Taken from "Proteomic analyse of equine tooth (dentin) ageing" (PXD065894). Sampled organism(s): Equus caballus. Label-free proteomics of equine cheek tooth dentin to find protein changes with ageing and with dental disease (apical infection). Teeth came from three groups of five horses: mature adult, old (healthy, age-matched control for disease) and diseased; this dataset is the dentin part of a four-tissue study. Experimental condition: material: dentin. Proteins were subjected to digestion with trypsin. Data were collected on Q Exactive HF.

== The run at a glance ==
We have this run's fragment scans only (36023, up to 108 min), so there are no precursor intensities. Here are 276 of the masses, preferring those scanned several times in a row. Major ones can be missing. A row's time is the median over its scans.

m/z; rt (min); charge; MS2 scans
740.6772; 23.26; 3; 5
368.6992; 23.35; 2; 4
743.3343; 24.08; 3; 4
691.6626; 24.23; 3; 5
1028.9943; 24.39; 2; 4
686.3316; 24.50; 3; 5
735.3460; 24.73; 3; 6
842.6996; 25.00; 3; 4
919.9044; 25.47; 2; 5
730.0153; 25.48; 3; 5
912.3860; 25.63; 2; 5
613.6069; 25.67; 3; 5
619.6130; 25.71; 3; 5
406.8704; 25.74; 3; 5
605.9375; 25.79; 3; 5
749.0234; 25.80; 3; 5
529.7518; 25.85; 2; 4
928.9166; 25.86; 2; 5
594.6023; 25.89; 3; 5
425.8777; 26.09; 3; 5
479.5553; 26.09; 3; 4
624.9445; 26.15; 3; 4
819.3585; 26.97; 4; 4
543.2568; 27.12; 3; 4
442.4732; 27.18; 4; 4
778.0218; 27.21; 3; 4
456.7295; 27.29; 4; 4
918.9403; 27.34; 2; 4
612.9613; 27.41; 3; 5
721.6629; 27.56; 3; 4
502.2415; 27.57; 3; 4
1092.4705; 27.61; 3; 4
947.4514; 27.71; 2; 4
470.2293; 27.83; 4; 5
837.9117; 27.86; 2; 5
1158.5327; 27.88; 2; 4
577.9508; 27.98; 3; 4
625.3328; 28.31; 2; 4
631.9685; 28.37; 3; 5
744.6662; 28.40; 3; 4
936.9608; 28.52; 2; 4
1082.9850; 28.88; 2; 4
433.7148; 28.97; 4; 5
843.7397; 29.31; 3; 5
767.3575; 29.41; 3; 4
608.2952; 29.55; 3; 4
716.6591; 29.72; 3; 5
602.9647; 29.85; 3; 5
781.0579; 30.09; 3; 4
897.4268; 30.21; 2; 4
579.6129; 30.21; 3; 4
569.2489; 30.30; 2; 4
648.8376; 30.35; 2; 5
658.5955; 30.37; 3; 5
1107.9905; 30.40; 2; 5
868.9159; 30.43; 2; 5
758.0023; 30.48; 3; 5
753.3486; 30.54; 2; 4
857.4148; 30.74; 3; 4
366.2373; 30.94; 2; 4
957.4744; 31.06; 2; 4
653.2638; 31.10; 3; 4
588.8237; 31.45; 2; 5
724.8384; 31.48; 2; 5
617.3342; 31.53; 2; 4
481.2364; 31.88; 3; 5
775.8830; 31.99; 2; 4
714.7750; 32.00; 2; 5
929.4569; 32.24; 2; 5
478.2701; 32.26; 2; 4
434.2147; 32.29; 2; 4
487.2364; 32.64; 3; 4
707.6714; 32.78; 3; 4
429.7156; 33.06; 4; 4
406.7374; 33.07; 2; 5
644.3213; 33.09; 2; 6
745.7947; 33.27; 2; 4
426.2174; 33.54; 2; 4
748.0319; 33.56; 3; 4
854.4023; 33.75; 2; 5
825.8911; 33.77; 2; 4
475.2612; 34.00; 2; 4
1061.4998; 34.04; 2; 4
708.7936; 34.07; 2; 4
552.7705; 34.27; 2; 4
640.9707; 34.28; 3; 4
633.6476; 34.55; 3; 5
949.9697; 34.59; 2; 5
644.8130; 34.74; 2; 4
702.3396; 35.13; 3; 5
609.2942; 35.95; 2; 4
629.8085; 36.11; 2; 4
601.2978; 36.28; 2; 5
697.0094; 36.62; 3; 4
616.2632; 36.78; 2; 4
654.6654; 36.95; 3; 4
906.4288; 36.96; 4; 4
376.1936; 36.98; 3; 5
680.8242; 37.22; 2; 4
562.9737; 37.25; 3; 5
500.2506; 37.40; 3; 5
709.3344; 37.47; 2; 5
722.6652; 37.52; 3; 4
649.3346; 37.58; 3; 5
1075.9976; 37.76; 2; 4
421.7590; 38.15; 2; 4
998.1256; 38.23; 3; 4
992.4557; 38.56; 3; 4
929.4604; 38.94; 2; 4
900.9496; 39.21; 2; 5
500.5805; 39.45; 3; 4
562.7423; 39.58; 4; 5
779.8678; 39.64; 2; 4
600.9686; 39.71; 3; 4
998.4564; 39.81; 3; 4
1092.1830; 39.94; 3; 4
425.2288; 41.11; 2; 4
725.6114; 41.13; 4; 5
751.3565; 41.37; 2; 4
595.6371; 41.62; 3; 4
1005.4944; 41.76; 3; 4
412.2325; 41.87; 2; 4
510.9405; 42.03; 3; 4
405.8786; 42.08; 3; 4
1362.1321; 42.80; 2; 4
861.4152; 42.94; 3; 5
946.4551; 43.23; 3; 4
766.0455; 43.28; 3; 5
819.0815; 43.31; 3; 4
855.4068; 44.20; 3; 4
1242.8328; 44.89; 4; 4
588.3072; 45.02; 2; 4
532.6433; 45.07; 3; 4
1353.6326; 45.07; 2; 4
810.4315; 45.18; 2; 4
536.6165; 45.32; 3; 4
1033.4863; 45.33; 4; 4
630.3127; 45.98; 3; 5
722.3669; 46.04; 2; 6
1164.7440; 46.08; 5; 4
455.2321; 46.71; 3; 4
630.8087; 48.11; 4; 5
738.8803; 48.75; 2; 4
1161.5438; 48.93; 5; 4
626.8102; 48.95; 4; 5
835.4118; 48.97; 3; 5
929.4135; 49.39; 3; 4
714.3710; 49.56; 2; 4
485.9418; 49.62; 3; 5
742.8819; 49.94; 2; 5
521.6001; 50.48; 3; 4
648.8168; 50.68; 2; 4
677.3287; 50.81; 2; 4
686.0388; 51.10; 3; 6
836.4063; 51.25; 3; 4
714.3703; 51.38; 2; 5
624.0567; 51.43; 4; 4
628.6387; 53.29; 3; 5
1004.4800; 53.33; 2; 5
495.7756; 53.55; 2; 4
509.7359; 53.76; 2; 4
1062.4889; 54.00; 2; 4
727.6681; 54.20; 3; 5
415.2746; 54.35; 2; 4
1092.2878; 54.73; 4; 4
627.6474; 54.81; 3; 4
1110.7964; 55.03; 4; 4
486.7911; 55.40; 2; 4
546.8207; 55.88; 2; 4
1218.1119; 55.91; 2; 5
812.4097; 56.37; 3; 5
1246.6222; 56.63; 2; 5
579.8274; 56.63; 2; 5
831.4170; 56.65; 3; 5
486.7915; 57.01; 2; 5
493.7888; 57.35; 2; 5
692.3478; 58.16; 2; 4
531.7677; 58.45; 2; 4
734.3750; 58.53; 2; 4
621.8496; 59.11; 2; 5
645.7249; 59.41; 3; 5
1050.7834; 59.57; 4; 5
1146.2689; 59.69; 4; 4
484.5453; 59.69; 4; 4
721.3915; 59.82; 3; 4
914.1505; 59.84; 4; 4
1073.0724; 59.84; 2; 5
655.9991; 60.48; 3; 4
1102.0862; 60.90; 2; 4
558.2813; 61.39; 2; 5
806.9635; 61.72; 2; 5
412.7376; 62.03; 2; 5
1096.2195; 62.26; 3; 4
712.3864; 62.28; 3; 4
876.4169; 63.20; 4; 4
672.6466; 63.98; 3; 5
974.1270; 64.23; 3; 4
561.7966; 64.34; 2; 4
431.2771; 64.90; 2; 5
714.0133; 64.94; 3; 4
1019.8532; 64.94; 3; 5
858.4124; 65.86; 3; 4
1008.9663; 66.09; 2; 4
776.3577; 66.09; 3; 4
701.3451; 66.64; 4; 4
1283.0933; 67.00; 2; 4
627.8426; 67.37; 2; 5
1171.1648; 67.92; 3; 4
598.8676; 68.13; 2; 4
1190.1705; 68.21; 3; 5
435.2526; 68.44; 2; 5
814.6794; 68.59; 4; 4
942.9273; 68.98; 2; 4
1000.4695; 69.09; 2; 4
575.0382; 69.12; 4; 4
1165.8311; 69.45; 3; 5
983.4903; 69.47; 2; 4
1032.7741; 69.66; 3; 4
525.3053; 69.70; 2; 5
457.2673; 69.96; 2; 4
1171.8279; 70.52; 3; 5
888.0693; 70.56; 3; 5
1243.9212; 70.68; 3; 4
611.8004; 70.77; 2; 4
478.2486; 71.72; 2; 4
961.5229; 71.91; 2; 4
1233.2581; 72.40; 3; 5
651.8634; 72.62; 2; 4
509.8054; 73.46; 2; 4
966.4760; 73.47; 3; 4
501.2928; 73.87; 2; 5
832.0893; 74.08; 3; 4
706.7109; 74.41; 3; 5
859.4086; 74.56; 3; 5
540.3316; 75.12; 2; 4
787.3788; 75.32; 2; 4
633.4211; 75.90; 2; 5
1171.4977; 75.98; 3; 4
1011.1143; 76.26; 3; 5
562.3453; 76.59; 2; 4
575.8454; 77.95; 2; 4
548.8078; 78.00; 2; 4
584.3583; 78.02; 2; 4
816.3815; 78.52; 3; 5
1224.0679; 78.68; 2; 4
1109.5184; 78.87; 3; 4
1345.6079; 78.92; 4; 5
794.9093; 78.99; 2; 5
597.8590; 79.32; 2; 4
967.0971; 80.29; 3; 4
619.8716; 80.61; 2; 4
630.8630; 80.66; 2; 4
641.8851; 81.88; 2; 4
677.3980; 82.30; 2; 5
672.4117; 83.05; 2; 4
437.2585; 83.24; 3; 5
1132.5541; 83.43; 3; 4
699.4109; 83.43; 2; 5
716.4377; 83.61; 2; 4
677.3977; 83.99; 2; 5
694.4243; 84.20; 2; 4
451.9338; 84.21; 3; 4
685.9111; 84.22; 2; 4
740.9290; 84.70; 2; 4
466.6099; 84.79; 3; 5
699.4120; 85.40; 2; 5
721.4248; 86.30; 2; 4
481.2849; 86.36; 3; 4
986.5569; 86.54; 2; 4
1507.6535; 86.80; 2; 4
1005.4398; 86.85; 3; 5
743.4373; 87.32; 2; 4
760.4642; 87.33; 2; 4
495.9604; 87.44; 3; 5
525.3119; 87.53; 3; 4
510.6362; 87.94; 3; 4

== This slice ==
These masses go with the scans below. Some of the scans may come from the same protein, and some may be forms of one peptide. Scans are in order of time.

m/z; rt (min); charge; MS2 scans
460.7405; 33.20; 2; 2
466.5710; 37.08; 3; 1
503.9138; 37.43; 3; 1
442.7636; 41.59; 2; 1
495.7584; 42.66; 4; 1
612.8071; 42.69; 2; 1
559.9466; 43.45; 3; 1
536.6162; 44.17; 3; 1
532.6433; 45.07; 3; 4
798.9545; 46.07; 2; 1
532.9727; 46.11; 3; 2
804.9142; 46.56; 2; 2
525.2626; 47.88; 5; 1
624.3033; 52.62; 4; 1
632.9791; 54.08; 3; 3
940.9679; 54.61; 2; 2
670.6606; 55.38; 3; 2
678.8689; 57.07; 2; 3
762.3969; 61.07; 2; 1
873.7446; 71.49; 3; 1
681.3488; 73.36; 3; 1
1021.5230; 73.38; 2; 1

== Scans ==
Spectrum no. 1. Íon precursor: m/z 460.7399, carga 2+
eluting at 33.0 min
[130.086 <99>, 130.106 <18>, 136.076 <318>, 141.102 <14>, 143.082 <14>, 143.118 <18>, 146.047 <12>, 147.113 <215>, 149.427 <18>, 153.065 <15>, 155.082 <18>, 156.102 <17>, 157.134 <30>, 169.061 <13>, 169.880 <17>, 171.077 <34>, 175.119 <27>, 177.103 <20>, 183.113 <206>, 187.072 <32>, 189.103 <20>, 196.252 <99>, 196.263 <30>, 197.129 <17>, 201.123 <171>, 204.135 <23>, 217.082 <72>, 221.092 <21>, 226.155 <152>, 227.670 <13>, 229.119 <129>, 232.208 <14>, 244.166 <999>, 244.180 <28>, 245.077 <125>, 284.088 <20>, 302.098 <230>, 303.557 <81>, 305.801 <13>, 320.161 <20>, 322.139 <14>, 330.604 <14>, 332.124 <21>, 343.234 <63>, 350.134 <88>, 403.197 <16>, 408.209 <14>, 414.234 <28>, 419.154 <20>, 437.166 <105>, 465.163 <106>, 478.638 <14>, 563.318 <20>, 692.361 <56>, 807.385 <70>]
Top candidate: LDEGYVPK (confidence 99%)
Source protein: Albumin (ALB, P35747)
Fragment matches: 147.113 y1, 244.166 y2, 343.234 y3, 563.318 y5, 692.361 y6, 807.385 y7, 229.119 b2, 130.086 y1-NH3, 226.155 y2-H2O, 201.123 a2, 169.061 internal EG-H2O, 187.072 internal EG, 197.129 internal VP, 217.082 internal DE-CO, 221.092 internal GY, 245.077 internal DE, 284.088 internal DEG-H2O, 302.098 internal DEG, 320.161 internal GYV, 332.124 internal EGY-H2O, 350.134 internal EGY, 465.163 internal DEGY, 136.076 Imm-Y

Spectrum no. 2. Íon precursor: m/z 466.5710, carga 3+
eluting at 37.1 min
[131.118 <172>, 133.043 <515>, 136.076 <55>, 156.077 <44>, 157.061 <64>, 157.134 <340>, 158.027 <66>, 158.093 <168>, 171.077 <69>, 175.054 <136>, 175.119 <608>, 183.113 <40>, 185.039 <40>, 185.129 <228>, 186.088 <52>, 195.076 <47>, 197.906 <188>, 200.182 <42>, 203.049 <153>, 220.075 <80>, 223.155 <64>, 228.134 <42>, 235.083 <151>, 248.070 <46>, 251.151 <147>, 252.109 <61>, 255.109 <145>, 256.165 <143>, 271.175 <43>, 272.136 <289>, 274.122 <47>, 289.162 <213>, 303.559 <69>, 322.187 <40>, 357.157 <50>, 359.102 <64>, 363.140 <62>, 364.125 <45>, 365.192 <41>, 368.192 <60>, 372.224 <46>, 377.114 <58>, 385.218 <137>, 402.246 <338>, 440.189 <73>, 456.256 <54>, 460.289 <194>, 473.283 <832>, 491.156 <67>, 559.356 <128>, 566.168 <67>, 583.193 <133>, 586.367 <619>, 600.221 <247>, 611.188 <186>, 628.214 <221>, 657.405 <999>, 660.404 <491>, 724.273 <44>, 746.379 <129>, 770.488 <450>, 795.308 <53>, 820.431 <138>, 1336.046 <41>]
Top candidate: C(+57.02)SENHLALALNR (confidence 99%)
Source protein: Albumin (ALB, P35747)
Fragment matches: 175.119 y1, 289.162 y2, 402.246 y3, 473.283 y4, 586.367 y5, 657.405 y6, 770.488 y7, 248.070 b2, 377.114 b3, 491.156 b4, 628.214 b5, 158.093 y1-NH3, 272.136 y2-NH3, 385.218 y3-NH3, 456.256 y4-NH3, 359.102 b3-H2O, 611.188 b5-NH3, 724.273 b6-NH3, 795.308 b7-NH3, 133.043 a1, 220.075 a2, 600.221 a5, 157.134 internal LA-CO, 185.129 internal LA, 223.155 internal HL-CO, 228.134 internal LN, 251.151 internal HL, 252.109 internal NH, 256.165 internal ALA, 322.187 internal HLA, 365.192 internal NHL

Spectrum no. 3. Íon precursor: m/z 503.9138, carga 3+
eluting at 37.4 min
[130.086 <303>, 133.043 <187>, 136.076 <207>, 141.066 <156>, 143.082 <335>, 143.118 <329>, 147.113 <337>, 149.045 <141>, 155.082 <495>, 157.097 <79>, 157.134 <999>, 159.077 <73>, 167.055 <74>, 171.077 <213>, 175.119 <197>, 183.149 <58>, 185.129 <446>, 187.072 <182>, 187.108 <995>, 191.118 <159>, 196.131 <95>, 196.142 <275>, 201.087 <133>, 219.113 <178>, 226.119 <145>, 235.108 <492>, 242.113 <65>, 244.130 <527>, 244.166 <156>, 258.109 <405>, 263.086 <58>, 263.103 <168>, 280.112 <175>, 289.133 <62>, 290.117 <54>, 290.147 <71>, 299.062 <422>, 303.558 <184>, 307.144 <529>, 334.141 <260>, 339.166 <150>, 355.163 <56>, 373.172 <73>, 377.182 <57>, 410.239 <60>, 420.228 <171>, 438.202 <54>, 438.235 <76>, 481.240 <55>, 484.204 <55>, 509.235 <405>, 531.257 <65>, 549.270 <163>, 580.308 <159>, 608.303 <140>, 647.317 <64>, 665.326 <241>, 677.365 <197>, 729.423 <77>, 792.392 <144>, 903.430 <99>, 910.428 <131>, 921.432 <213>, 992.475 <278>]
Top candidate: LAADFAEDKEIC(+57.02)K (confidence 99%)
Source protein: Albumin (ALB, P35747)
Fragment matches: 147.113 y1, 307.144 y2, 420.228 y3, 549.270 y4, 677.365 y5, 792.392 y6, 921.432 y7, 992.475 y8, 185.129 b2, 481.240 b9++, 130.086 y1-NH3, 289.133 y2-H2O, 290.117 y2-NH3, 531.257 y4-H2O, 903.430 y7-H2O, 157.134 a2, 258.109 internal AAD, 334.141 internal ADF, 355.163 internal EDK-H2O, 373.172 internal EDK, 133.043 Imm-C(cam)

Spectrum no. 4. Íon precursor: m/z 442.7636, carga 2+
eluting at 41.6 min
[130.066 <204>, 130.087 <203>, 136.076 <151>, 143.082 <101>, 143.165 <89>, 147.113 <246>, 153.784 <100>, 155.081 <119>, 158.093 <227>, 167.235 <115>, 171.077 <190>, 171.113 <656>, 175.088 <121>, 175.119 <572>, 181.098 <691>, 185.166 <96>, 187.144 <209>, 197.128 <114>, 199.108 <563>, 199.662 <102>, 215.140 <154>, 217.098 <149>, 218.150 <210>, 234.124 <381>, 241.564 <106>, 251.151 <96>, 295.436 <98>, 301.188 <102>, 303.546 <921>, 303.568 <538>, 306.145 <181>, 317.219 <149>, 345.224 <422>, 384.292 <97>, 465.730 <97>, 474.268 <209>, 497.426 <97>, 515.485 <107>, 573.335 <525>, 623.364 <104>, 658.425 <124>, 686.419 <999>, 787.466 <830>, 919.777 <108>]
Top candidate: PTLVEIGR (confidence 99%)
Source protein: Albumin (ALB, P35747)
Fragment matches: 175.119 y1, 345.224 y3, 474.268 y4, 573.335 y5, 686.419 y6, 787.466 y7, 199.108 b2, 158.093 y1-NH3, 181.098 b2-H2O, 171.113 a2, 187.144 internal TL-CO, 197.128 internal TL-H2O, 215.140 internal TL

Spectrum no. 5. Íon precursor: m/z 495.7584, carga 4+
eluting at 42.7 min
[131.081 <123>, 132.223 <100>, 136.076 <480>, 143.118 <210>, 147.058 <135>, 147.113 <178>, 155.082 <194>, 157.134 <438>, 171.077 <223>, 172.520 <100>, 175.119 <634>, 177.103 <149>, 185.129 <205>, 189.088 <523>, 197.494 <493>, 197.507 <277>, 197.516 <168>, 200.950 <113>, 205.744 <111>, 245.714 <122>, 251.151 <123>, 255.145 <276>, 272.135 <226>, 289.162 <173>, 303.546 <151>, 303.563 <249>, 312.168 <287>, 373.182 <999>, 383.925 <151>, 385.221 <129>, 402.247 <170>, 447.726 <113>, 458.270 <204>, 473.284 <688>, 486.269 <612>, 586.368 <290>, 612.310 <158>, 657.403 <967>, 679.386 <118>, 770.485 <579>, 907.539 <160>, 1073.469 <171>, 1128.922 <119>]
Against scan 2, this peptide measures about 582.31 Da heavier. Shared peaks include scan 2's y1, y2, y3, y4, y5, y6 and y7. Shifted by that mass: that scan's b4 to 1073.469 (b9 here).
Top candidate: SERLPC(+57.02)SENHLALALNR (confidence 99%)
Source protein: Albumin (ALB, P35747)
Fragment matches: 175.119 y1, 289.162 y2, 402.247 y3, 473.284 y4, 586.368 y5, 657.403 y6, 770.485 y7, 907.539 y8, 373.182 b3, 486.269 b4, 1073.469 b9, 272.135 y2-NH3, 385.221 y3-NH3, 189.088 a2, 458.270 a4, 157.134 internal LA-CO, 185.129 internal LA, 251.151 internal HL

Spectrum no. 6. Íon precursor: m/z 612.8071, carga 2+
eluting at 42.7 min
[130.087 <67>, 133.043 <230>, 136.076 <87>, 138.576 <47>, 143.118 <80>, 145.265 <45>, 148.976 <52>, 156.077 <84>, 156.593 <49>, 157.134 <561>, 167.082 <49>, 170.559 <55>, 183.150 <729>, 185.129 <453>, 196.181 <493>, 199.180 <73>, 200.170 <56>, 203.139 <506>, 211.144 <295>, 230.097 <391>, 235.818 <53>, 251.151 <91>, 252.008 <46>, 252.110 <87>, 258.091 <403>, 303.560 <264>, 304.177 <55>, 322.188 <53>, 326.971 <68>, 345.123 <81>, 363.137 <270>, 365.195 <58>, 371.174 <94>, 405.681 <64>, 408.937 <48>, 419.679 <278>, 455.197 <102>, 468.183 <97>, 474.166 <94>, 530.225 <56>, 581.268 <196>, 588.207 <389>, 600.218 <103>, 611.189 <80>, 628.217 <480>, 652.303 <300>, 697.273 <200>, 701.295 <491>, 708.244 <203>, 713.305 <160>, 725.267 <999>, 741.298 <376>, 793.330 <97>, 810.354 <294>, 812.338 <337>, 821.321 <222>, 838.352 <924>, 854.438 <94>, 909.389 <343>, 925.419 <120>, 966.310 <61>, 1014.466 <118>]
Top candidate: LPC(+57.02)SENHLALA (confidence 95%)
Source protein: Albumin (ALB, P35747)
Fragment matches: 203.139 y2, 854.438 y8, 1014.466 y9, 211.144 b2, 371.174 b3, 701.295 b6, 838.352 b7, 419.679 b7++, 185.129 y2-H2O, 821.321 b7-NH3, 183.150 a2, 810.354 a7, 322.188 internal HLA, 345.123 internal PC(+57.02)S, 365.195 internal NHL, 468.183 internal SENH, 474.166 internal PC(+57.02)SE, 588.207 internal PC(+57.02)SEN, 725.267 internal PC(+57.02)SENH, 133.043 Imm-C(cam)

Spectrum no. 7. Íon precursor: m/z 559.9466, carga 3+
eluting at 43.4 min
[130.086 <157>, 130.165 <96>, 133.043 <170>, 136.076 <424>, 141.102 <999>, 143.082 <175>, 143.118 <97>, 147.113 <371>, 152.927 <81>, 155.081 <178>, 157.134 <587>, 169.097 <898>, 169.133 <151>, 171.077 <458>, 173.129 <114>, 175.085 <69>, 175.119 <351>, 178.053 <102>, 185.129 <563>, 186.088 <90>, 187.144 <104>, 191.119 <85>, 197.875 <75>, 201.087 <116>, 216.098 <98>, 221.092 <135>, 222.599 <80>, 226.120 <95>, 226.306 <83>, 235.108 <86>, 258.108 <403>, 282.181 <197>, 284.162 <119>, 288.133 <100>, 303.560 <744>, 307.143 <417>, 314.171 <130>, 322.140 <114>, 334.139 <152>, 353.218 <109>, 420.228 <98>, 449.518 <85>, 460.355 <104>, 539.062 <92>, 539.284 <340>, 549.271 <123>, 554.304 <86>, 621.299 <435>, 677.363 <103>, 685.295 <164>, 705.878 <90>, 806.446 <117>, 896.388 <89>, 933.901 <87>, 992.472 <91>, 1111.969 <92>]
Compared with scan 3, the neutral mass is about 168.10 Da heavier. The peaks in common include that scan's y1, y2, y3, y4, y5 and y8. Moved by the same mass: that scan's b2 to 353.218 (b4 here).
Top candidate: PALAADFAEDKEIC(+57.02)K (confidence 99%)
Source protein: Albumin (ALB, P35747)
Fragment matches: 147.113 y1, 307.143 y2, 420.228 y3, 549.271 y4, 677.363 y5, 992.472 y8, 169.097 b2, 282.181 b3, 353.218 b4, 539.284 b6, 130.086 y1-NH3, 141.102 a2, 258.108 internal AAD, 334.139 internal ADF, 133.043 Imm-C(cam)

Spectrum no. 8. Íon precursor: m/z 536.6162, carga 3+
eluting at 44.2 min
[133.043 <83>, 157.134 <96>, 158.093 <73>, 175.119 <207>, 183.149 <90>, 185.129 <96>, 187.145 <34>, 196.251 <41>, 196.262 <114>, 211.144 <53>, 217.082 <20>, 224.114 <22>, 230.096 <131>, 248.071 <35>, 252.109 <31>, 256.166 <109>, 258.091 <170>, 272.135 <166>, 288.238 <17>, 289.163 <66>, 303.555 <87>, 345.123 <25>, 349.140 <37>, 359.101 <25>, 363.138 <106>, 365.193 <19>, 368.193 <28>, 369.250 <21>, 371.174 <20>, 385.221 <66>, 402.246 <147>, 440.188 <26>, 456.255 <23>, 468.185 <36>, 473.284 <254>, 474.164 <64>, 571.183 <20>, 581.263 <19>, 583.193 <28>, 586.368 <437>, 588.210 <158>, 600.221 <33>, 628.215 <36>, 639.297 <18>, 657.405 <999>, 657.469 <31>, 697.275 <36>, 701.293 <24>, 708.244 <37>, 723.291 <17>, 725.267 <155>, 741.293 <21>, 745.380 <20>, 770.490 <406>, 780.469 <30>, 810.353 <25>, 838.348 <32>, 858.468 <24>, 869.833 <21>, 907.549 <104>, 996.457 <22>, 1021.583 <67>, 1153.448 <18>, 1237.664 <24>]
Against scan 2, this peptide measures about 210.14 Da heavier. The peaks in common include that scan's y1, y2, y3, y4, y5, y6 and y7. Moved by the same mass: that scan's b4 to 701.293 (b6 here), b5 to 838.348 (b7 here).
Top candidate: LPC(+57.02)SENHLALALNR (confidence 99%)
Source protein: Albumin (ALB, P35747)
Fragment matches: 175.119 y1, 289.163 y2, 402.246 y3, 473.284 y4, 586.368 y5, 657.405 y6, 770.490 y7, 907.549 y8, 1021.583 y9, 1237.664 y11, 211.144 b2, 371.174 b3, 701.293 b6, 838.348 b7, 158.093 y1-NH3, 272.135 y2-NH3, 385.221 y3-NH3, 456.255 y4-NH3, 183.149 a2, 810.353 a7, 157.134 internal LA-CO, 185.129 internal LA, 217.082 internal SE, 224.114 internal NH-CO, 230.096 internal PC(+57.02)-CO, 248.071 internal C(+57.02)S, 252.109 internal NH, 256.166 internal ALA, 258.091 internal PC(+57.02), 345.123 internal PC(+57.02)S, 365.193 internal NHL, 369.250 internal LALA, 468.185 internal SENH, 474.164 internal PC(+57.02)SE, 588.210 internal PC(+57.02)SEN, 725.267 internal PC(+57.02)SENH, 133.043 Imm-C(cam)

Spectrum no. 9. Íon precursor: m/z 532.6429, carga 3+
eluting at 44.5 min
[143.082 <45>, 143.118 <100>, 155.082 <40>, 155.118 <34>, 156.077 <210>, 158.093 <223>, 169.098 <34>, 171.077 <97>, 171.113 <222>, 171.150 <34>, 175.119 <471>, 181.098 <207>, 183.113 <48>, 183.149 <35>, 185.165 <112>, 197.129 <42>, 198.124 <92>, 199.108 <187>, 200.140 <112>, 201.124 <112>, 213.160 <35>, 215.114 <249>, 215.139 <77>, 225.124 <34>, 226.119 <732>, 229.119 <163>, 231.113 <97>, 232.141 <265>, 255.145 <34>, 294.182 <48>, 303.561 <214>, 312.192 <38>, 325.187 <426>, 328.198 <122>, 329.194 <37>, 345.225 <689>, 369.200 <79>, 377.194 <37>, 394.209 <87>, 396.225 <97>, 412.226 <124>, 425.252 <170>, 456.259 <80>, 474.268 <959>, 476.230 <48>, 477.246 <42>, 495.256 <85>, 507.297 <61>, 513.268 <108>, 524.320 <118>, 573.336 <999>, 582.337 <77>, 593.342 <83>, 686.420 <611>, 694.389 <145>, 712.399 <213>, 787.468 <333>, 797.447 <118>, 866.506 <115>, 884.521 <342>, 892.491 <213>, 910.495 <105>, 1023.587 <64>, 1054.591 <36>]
Compared with scan 4, this peptide measures about 711.39 Da heavier. Shared peaks include that scan's y1, y3, y4, y5, y6 and y7. Moved by the same mass: that scan's b2 to 910.495 (b9 here).
Top candidate: KAPQVSTPTLVEIGR (confidence 99%)
Source protein: Albumin (ALB, P35747)
Fragment matches: 175.119 y1, 232.141 y2, 345.225 y3, 474.268 y4, 573.336 y5, 686.420 y6, 787.468 y7, 884.521 y8, 200.140 b2, 425.252 b4, 524.320 b5, 712.399 b7, 910.495 b9, 1023.587 b10, 158.093 y1-NH3, 215.114 y2-NH3, 328.198 y3-NH3, 456.259 y4-H2O, 866.506 y8-H2O, 1054.591 y10-H2O, 183.113 b2-NH3, 507.297 b5-NH3, 593.342 b6-H2O, 694.389 b7-H2O, 396.225 b8-H2O++, 892.491 b9-H2O, 143.118 internal IG-CO, 169.098 internal AP, 171.113 internal IG, 181.098 internal TP-H2O, 185.165 internal LV-CO, 197.129 internal TL-H2O, 198.124 internal PQ-CO, 199.108 internal TP, 201.124 internal VE-CO, 213.160 internal LV, 215.139 internal TL, 226.119 internal PQ, 229.119 internal VE, 294.182 internal PTL-H2O, 312.192 internal PTL, 325.187 internal PQV, 513.268 internal PQVST

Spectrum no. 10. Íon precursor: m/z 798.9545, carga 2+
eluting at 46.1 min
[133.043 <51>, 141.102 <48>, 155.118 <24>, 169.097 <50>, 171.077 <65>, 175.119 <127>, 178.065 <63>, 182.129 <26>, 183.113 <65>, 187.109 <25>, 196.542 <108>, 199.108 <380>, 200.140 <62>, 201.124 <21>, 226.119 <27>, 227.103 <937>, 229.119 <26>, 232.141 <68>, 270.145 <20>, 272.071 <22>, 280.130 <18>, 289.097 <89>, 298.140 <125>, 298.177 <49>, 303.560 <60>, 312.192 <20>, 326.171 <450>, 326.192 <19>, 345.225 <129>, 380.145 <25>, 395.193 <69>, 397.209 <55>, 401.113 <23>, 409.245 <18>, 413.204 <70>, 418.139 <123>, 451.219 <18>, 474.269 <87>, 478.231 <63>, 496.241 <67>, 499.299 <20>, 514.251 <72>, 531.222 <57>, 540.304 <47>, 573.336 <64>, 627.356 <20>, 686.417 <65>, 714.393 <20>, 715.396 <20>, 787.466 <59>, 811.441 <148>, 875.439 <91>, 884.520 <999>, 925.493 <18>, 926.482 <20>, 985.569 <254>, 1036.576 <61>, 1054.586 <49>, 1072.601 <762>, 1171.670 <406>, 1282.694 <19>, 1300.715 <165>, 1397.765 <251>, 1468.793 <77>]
Compared with scan 9, this peptide measures about 0.99 Da heavier. Shared peaks include scan 9's y1, y2, y3, y4, y5, y6, y7 and y8.
Top candidate: KAPQ(+0.98)VSTPTLVEIGR (confidence 98%)
Source protein: Albumin (ALB, P35747)
Fragment matches: 175.119 y1, 232.141 y2, 345.225 y3, 474.269 y4, 573.336 y5, 686.417 y6, 787.466 y7, 884.520 y8, 985.569 y9, 1072.601 y10, 1171.670 y11, 1300.715 y12, 1397.765 y13, 1468.793 y14, 200.140 b2, 1054.586 y10-H2O, 1282.694 y12-H2O, 182.129 b2-H2O, 183.113 b2-NH3, 397.209 b8-NH3++, 141.102 internal AP-CO, 169.097 internal AP, 187.109 internal VS, 199.108 internal TP, 201.124 internal Q(+0.98)V-CO, 227.103 internal PQ(+0.98), 229.119 internal Q(+0.98)V, 298.140 internal APQ(+0.98), 312.192 internal PTL, 326.171 internal PQ(+0.98)V, 413.204 internal PQ(+0.98)VS, 514.251 internal PQ(+0.98)VST, 540.304 internal PTLVE

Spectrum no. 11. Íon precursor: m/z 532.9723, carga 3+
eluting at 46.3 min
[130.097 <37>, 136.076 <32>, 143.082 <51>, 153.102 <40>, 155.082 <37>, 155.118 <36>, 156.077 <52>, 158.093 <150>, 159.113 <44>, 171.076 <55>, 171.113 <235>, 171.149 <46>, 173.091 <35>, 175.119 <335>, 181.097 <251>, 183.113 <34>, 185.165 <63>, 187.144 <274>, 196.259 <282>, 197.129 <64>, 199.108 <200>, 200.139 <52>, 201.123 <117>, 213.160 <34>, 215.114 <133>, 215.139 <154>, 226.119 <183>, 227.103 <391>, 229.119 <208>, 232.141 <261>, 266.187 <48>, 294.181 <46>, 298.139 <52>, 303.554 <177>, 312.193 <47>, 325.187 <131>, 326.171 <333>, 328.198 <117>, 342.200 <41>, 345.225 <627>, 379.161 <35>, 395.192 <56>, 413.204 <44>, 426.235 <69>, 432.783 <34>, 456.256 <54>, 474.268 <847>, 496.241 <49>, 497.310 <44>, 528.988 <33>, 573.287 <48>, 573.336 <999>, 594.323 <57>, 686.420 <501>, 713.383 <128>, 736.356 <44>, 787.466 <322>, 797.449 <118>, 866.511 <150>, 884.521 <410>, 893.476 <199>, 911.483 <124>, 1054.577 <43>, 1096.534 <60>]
The same neutral mass as scan 10, in a different charge state and at about the same time. Recurring here: that scan's y1, y2, y3, y4, y5, y6, y7 and y8.
Top candidate: KAPQ(+0.98)VSTPTLVEIGR (confidence 95%)
Source protein: Albumin (ALB, P35747)
Fragment matches: 175.119 y1, 232.141 y2, 345.225 y3, 474.268 y4, 573.336 y5, 686.420 y6, 787.466 y7, 884.521 y8, 200.139 b2, 426.235 b4, 713.383 b7, 911.483 b9, 158.093 y1-NH3, 215.114 y2-NH3, 328.198 y3-NH3, 456.256 y4-H2O, 866.511 y8-H2O, 183.113 b2-NH3, 594.323 b6-H2O, 893.476 b9-H2O, 171.113 internal IG, 181.097 internal TP-H2O, 185.165 internal LV-CO, 187.144 internal TL-CO, 197.129 internal TL-H2O, 199.108 internal TP, 201.123 internal Q(+0.98)V-CO, 213.160 internal LV, 215.139 internal TL, 227.103 internal PQ(+0.98), 229.119 internal Q(+0.98)V, 294.181 internal PTL-H2O, 298.139 internal APQ(+0.98), 312.193 internal PTL, 326.171 internal PQ(+0.98)V, 342.200 internal LVE, 413.204 internal PQ(+0.98)VS

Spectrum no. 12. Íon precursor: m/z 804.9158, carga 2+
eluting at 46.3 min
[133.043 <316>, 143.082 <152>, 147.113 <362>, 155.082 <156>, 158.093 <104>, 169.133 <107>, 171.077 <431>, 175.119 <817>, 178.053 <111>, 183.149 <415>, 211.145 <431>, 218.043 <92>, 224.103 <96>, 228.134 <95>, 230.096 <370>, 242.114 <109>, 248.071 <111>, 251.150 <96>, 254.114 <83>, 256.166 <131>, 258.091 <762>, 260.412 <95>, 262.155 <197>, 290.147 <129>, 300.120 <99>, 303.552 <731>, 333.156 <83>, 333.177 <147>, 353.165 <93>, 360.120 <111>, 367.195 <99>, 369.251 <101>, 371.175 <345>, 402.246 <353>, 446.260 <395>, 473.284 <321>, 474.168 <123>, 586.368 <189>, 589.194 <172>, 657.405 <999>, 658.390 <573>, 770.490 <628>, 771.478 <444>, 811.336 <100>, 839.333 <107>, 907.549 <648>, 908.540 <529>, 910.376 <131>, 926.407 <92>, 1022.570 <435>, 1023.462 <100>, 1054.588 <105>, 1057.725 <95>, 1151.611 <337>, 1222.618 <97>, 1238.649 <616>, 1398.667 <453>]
Compared with scan 8, the neutral mass is about 0.99 Da heavier. Shared peaks include scan 8's b3, y1, y3, y4, y5, y6, y7 and y8. Shifted by that mass: scan 8's b7 to 839.333, y9 to 1022.570, y11 to 1238.649.
Top candidate: LPC(+57.02)SEN(+0.98)HLALALNR (confidence 98%)
Source protein: Albumin (ALB, P35747)
Fragment matches: 175.119 y1, 402.246 y3, 473.284 y4, 586.368 y5, 657.405 y6, 770.490 y7, 907.549 y8, 1022.570 y9, 1151.611 y10, 1238.649 y11, 211.145 b2, 371.175 b3, 839.333 b7, 1023.462 b9, 158.093 y1-NH3, 353.165 b3-H2O, 183.149 a2, 811.336 a7, 228.134 internal LN, 230.096 internal PC(+57.02)-CO, 248.071 internal C(+57.02)S, 251.150 internal HL, 256.166 internal ALA, 258.091 internal PC(+57.02), 369.251 internal LALA, 474.168 internal PC(+57.02)SE, 589.194 internal PC(+57.02)SEN(+0.98), 133.043 Imm-C(cam)

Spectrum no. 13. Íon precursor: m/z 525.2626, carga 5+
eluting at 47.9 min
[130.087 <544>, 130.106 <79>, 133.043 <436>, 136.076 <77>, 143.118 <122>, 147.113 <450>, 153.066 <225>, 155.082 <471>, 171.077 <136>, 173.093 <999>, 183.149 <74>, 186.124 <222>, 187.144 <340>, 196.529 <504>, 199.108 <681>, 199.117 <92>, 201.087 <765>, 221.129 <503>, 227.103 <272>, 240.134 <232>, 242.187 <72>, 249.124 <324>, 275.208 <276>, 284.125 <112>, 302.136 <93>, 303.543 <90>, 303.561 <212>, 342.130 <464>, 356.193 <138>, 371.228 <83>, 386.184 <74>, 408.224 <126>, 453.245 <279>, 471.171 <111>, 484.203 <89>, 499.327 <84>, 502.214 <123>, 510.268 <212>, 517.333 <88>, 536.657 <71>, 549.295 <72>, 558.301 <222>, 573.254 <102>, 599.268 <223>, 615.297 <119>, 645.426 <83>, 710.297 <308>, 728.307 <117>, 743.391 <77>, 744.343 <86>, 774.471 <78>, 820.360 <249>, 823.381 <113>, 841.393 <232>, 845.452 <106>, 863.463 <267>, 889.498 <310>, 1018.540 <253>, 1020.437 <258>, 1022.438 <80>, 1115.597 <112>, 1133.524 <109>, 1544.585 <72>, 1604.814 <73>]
Top candidate: AETFTFHADIC(+57.02)TLPEDEKQ(+0.98)IKK (confidence 98%)
Source protein: Albumin (ALB, P35747)
Fragment matches: 147.113 y1, 275.208 y2, 517.333 y4, 645.426 y5, 774.471 y6, 889.498 y7, 1018.540 y8, 1115.597 y9, 558.301 y9++, 201.087 b2, 302.136 b3, 1020.437 b9, 1133.524 b10, 130.087 y1-NH3, 499.327 y4-H2O, 549.295 y9-H2O++, 284.125 b3-H2O, 173.093 a2, 342.130 internal PED, 371.228 internal KQ(+0.98)I, 386.184 internal TFH, 471.171 internal PEDE, 502.214 internal EDEK, 599.268 internal PEDEK, 728.307 internal PEDEKQ(+0.98), 133.043 Imm-C(cam)

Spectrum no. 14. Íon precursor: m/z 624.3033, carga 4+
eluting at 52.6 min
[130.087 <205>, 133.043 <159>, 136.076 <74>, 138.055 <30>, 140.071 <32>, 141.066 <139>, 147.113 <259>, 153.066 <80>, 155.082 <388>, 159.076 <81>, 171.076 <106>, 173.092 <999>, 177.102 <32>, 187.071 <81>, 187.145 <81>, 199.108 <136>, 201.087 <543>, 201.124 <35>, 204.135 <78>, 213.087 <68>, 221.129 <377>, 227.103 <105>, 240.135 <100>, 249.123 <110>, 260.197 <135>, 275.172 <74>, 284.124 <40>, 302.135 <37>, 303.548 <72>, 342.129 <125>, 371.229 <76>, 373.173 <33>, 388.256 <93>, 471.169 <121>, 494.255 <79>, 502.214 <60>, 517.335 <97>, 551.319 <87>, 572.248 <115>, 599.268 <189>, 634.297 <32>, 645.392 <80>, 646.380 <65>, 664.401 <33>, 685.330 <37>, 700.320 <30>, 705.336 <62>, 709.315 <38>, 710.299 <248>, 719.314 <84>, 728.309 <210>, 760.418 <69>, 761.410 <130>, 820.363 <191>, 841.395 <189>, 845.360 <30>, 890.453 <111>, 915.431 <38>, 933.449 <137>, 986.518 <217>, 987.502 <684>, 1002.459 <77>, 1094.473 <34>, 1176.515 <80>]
Top candidate: AETFTFHADIC(+57.02)TLPEDEKQ(+0.98)IK (confidence 50%)
Source protein: Albumin (ALB, P35747), if the peptide is right
Fragment matches: 147.113 y1, 260.197 y2, 517.335 y4, 646.380 y5, 761.410 y6, 890.453 y7, 987.502 y8, 494.255 y8++, 201.087 b2, 302.135 b3, 130.087 y1-NH3, 371.229 y3-H2O, 284.124 b3-H2O, 173.092 a2, 342.129 internal PED, 373.173 internal DEK, 502.214 internal EDEK, 599.268 internal PEDEK, 728.309 internal PEDEKQ(+0.98), 133.043 Imm-C(cam)

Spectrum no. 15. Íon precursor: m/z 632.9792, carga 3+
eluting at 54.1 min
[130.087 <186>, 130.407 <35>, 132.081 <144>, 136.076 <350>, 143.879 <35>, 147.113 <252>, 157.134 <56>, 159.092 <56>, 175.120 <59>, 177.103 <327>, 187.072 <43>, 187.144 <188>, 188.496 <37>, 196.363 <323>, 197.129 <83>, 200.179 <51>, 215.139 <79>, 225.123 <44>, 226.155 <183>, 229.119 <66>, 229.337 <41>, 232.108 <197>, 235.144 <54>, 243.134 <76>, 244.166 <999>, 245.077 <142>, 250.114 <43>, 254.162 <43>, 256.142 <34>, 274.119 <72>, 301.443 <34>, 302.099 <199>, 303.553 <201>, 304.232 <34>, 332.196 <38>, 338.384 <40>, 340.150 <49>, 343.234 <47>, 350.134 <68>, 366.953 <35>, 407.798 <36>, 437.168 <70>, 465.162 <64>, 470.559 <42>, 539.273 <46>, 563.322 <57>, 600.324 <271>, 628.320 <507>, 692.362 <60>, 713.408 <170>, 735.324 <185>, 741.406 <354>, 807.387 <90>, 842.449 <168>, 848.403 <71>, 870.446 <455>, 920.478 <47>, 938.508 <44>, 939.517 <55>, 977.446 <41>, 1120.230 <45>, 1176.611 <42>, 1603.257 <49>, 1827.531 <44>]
Compared with scan 1, the neutral mass is about 976.45 Da heavier. The peaks in common include that scan's y1, y2, y3, y5, y6 and y7.
Top candidate: RP(+15.99)C(+57.02)FSALELDEGYVPK (confidence 50%)
Source protein: Albumin (ALB, P35747), if the peptide is right
Fragment matches: 147.113 y1, 244.166 y2, 343.234 y3, 563.322 y5, 692.362 y6, 807.387 y7, 920.478 y8, 735.324 b6, 848.403 b7, 977.446 b8, 130.087 y1-NH3, 226.155 y2-H2O, 302.099 internal DEG, 350.134 internal EGY, 465.162 internal DEGY, 136.076 Imm-Y

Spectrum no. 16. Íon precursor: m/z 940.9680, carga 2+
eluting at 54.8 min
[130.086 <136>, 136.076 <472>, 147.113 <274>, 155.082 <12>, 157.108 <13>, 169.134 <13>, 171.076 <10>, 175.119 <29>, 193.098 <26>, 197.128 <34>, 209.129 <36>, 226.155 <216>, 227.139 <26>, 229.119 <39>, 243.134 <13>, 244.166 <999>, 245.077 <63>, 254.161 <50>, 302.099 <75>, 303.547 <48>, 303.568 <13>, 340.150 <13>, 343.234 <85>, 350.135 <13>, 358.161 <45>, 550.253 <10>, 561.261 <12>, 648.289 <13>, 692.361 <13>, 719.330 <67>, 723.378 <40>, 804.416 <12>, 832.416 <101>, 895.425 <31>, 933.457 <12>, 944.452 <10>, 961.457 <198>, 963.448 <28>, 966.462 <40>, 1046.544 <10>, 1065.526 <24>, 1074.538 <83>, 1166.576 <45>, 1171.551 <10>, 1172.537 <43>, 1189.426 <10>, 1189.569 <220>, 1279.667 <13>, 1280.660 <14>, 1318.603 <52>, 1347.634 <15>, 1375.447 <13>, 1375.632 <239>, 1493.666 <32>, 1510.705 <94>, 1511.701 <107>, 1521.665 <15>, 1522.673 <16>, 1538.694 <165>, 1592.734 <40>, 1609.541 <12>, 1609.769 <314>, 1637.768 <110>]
Compared with scan 1, this peptide measures about 960.46 Da heavier. Shared peaks include scan 1's y1, y2, y3 and y6. Moved by the same mass: that scan's b2 to 1189.569 (b10 here).
Top candidate: RPC(+57.02)FSALELDEGYVPK (confidence 99%)
Source protein: Albumin (ALB, P35747)
Fragment matches: 147.113 y1, 244.166 y2, 343.234 y3, 692.361 y6, 254.161 b2, 561.261 b4, 648.289 b5, 719.330 b6, 832.416 b7, 961.457 b8, 1074.538 b9, 1189.569 b10, 1318.603 b11, 1375.632 b12, 1538.694 b13, 1637.768 b14, 130.086 y1-NH3, 226.155 y2-H2O, 227.139 y2-NH3, 1609.769 y14-H2O, 1171.551 b10-H2O, 1172.537 b10-NH3, 1521.665 b13-NH3, 804.416 a7, 933.457 a8, 1046.544 a9, 1347.634 a12, 1510.705 a13, 169.134 internal VP-CO, 197.128 internal VP, 229.119 internal LD, 243.134 internal LE, 245.077 internal DE, 302.099 internal DEG, 340.150 internal ELD-H2O, 350.135 internal EGY, 358.161 internal ELD, 136.076 Imm-Y, 1511.701 a13 M+1, 1522.673 b13-NH3 M+1

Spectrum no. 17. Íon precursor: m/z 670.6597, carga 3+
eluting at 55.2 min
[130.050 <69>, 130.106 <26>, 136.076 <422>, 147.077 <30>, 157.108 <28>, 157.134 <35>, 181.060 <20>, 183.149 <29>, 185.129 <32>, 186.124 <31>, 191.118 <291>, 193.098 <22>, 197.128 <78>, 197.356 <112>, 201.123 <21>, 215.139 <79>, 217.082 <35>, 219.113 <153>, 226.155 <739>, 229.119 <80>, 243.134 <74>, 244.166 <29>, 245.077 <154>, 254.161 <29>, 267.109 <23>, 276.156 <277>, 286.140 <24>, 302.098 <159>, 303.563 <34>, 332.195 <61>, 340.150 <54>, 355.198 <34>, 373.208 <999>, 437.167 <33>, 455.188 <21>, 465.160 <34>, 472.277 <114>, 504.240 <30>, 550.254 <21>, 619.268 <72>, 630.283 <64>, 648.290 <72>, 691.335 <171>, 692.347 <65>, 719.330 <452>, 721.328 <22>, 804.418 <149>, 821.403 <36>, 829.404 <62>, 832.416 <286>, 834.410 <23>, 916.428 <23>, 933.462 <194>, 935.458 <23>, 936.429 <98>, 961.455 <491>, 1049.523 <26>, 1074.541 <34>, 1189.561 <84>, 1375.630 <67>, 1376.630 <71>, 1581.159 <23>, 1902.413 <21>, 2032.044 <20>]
Relative to scan 16, the neutral mass is about 129.04 Da heavier. Shared peaks include scan 16's b2, b5, b6, b7, b8, b9, b10 and b12. Shifted by that mass: scan 16's y1 to 276.156 (y2 here), y2 to 373.208 (y3 here), y3 to 472.277 (y4 here), y6 to 821.403 (y7 here).
Top candidate: RPC(+57.02)FSALELDEGYVPKE (confidence 99%)
Source protein: Albumin (ALB, P35747)
Fragment matches: 276.156 y2, 373.208 y3, 472.277 y4, 821.403 y7, 936.429 y8, 1049.523 y9, 254.161 b2, 648.290 b5, 719.330 b6, 832.416 b7, 961.455 b8, 1074.541 b9, 1189.561 b10, 1375.630 b12, 130.050 y1-H2O, 355.198 y3-H2O, 630.283 b5-H2O, 691.335 a6, 804.418 a7, 933.462 a8, 157.134 internal AL-CO, 185.129 internal AL, 197.128 internal VP, 201.123 internal LD-CO, 215.139 internal LE-CO, 217.082 internal DE-CO, 226.155 internal PK, 229.119 internal LD, 243.134 internal LE, 245.077 internal DE, 302.098 internal DEG, 465.160 internal DEGY, 136.076 Imm-Y, 1376.630 b12 M+1

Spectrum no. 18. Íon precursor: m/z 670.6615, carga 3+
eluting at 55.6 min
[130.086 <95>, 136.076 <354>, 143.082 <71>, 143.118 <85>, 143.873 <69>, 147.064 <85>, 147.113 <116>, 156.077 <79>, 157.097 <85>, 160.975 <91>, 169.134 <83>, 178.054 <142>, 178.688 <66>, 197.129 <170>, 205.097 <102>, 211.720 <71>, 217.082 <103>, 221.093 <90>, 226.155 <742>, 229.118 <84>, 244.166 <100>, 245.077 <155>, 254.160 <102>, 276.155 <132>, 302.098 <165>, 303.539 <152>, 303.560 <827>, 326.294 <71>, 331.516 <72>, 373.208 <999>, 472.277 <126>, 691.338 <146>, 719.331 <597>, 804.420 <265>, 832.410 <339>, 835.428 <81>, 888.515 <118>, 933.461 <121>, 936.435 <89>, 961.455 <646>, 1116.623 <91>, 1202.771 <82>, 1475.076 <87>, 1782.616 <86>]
The same precursor as scan 17 and at about the same time. Shared peaks include scan 17's b2, b6, b7, b8, y2, y3, y4 and y8.
Top candidate: RPC(+57.02)FSALELDEGYVPKE (confidence 99%)
Source protein: Albumin (ALB, P35747)
Fragment matches: 276.155 y2, 373.208 y3, 472.277 y4, 936.435 y8, 254.160 b2, 719.331 b6, 832.410 b7, 961.455 b8, 691.338 a6, 804.420 a7, 933.461 a8, 169.134 internal VP-CO, 197.129 internal VP, 217.082 internal DE-CO, 221.093 internal GY, 226.155 internal PK, 229.118 internal LD, 245.077 internal DE, 302.098 internal DEG, 136.076 Imm-Y

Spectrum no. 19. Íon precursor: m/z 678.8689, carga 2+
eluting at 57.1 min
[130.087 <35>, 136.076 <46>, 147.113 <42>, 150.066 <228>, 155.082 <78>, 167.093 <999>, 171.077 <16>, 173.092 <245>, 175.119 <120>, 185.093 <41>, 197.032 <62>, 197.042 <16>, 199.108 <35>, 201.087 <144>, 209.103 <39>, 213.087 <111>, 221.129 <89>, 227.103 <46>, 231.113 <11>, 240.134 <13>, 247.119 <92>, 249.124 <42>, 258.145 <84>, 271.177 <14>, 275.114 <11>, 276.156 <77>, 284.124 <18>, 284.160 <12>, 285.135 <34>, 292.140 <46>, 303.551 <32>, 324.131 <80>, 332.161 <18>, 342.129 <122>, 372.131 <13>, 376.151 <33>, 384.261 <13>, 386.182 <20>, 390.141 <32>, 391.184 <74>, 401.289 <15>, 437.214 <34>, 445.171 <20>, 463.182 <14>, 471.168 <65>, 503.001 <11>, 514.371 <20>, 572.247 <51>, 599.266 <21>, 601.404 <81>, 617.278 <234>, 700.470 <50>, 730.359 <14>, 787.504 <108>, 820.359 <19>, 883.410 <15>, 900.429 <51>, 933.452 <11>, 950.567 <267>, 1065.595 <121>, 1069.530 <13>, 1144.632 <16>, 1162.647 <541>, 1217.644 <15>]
Top candidate: (+57.02)-HPDYSVSLLLR (confidence 65%); else H(+57.02)PDYSVSLLLR (confidence 25%)
Source protein: Albumin (ALB, P35747)
Fragment matches for the leading candidate: 175.119 y1, 401.289 y3, 514.371 y4, 601.404 y5, 700.470 y6, 787.504 y7, 950.567 y8, 1065.595 y9, 1162.647 y10, 292.140 b2, 1069.530 b9, 271.177 y2-NH3, 384.261 y3-NH3, 1144.632 y10-H2O, 167.093 a1, 185.093 internal PD-CO, 213.087 internal PD, 376.151 internal PDY, 463.182 internal PDYS, 136.076 Imm-Y

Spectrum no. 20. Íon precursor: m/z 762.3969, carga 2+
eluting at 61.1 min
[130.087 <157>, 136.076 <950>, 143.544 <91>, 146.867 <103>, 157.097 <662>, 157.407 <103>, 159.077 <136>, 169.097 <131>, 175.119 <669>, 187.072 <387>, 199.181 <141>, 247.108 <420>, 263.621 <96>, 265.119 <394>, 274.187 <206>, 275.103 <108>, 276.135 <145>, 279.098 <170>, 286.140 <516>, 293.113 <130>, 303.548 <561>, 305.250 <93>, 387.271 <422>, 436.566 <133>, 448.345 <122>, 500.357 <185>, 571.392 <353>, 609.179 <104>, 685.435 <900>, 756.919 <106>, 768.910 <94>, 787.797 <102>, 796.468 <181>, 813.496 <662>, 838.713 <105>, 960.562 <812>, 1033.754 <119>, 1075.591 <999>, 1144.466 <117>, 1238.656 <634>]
Top candidate: VGEYDFQNALIVR (confidence 99%)
Source protein: Albumin (ALB, P35747)
Fragment matches: 175.119 y1, 274.187 y2, 387.271 y3, 500.357 y4, 571.392 y5, 685.435 y6, 813.496 y7, 960.562 y8, 1075.591 y9, 1238.656 y10, 157.097 b2, 286.140 b3, 796.468 y7-NH3, 159.077 internal GE-CO, 187.072 internal GE, 265.119 internal EY-CO, 275.103 internal EY-H2O, 276.135 internal FQ, 279.098 internal YD, 293.113 internal EY, 136.076 Imm-Y

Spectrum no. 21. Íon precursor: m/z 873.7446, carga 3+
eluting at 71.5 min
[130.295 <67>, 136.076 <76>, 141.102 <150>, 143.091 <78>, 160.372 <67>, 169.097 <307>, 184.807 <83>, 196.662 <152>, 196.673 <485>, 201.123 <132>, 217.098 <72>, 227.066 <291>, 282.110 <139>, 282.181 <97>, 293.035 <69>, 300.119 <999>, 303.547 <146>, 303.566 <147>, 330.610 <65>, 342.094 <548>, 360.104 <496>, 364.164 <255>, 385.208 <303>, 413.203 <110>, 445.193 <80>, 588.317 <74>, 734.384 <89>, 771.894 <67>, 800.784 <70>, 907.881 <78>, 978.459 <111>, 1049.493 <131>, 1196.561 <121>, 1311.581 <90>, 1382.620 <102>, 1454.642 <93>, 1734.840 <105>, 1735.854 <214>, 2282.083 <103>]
Top candidate: EDDLPSDLPALAADFAEDKEIC(+57.02)K(+57.02) (confidence 25%); else EDDLPSDLPALAADFAEDKE(+57.02)IC(+57.02)K (confidence 5%); else EDDLPSDLPALAADFAEDK(+57.02)EIC(+57.02)K (confidence 5%)
Source protein: Albumin (ALB, P35747), if the peptide is right
Fragment matches for the leading candidate: 364.164 y2, 734.384 y5, 978.459 y7, 1049.493 y8, 1196.561 y9, 1311.581 y10, 1382.620 y11, 1734.840 y15, 360.104 b3, 227.066 b2-H2O, 342.094 b3-H2O, 282.110 internal PSD-H2O, 282.181 internal LPA, 300.119 internal PSD, 413.203 internal DLPS, 1735.854 y15 M+1

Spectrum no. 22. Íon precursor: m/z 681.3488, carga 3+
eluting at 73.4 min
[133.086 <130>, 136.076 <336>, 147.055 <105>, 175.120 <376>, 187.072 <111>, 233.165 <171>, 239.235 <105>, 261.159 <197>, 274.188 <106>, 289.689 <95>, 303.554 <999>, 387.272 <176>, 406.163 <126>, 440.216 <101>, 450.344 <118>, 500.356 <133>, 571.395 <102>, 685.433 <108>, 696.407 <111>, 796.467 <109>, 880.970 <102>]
Compared with scan 20, this peptide measures about 518.25 Da heavier. Recurring here: that scan's y1, y2, y3, y4, y5 and y6.
Top candidate: LFEEVGEYDFQNALIVR (confidence 90%)
Source protein: Albumin (ALB, P35747)
Fragment matches: 175.120 y1, 274.188 y2, 387.272 y3, 500.356 y4, 571.395 y5, 685.433 y6, 261.159 b2, 796.467 y7-NH3, 233.165 a2, 187.072 internal GE, 406.163 internal FEE, 136.076 Imm-Y

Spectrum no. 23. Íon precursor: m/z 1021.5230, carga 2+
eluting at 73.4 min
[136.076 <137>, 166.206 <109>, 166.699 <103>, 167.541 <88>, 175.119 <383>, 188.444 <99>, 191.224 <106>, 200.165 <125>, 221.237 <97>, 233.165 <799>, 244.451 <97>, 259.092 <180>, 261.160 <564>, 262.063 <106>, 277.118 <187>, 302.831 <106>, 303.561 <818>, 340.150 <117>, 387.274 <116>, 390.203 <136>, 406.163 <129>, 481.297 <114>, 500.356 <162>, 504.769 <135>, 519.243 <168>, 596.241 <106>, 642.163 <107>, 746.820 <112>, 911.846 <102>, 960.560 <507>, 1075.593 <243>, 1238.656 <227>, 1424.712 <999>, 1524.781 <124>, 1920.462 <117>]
Same neutral mass as scan 22, in a different charge state and at about the same time. Recurring here: that scan's b2, y1, y3 and y4.
Top candidate: LFEEVGEYDFQNALIVR (confidence 99%)
Source protein: Albumin (ALB, P35747)
Fragment matches: 175.119 y1, 387.274 y3, 500.356 y4, 960.560 y8, 1075.593 y9, 1238.656 y10, 1424.712 y12, 261.160 b2, 390.203 b3, 519.243 b4, 233.165 a2, 259.092 internal EE, 277.118 internal FE, 406.163 internal FEE, 136.076 Imm-Y

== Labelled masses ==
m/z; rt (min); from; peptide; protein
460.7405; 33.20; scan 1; LDEGYVPK; ALB
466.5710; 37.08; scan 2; C(+57.02)SENHLALALNR; ALB
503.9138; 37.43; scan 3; LAADFAEDKEIC(+57.02)K; ALB
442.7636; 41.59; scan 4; PTLVEIGR; ALB
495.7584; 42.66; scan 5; SERLPC(+57.02)SENHLALALNR; ALB
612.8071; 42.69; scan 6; LPC(+57.02)SENHLALA; ALB
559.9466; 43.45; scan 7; PALAADFAEDKEIC(+57.02)K; ALB
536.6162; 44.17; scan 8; LPC(+57.02)SENHLALALNR; ALB
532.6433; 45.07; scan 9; KAPQVSTPTLVEIGR; ALB
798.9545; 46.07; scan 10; KAPQ(+0.98)VSTPTLVEIGR; ALB
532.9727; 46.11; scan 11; KAPQ(+0.98)VSTPTLVEIGR; ALB
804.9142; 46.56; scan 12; LPC(+57.02)SEN(+0.98)HLALALNR; ALB
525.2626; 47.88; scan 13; AETFTFHADIC(+57.02)TLPEDEKQ(+0.98)IKK; ALB
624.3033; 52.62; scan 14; AETFTFHADIC(+57.02)TLPEDEKQ(+0.98)IK (only a guess); ALB, if the peptide is right
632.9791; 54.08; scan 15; RP(+15.99)C(+57.02)FSALELDEGYVPK (uncertain); ALB, if the peptide is right
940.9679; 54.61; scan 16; RPC(+57.02)FSALELDEGYVPK; ALB
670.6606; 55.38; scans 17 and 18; RPC(+57.02)FSALELDEGYVPKE; ALB
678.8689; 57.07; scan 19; (+57.02)-HPDYSVSLLLR (site uncertain); ALB
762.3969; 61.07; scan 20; VGEYDFQNALIVR; ALB
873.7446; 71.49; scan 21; EDDLPSDLPALAADFAEDKEIC(+57.02)K(+57.02) (only a guess); ALB, if the peptide is right
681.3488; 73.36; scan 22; LFEEVGEYDFQNALIVR; ALB
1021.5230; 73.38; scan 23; LFEEVGEYDFQNALIVR; ALB

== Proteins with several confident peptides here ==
- Scans 1, 2, 3, 4, 5, 6, 7, 8, 9, 10, 11, 12, 13, 16, 17, 18, 19, 20, 22 and 23: 15 peptides of Albumin (ALB, P35747). These scans cover residues 326-340, 361-371, 417-433, 437-451, 466-482, 508-524 and 527-548 of its 607 residues. Scans 14, 15 and 21 may belong here too.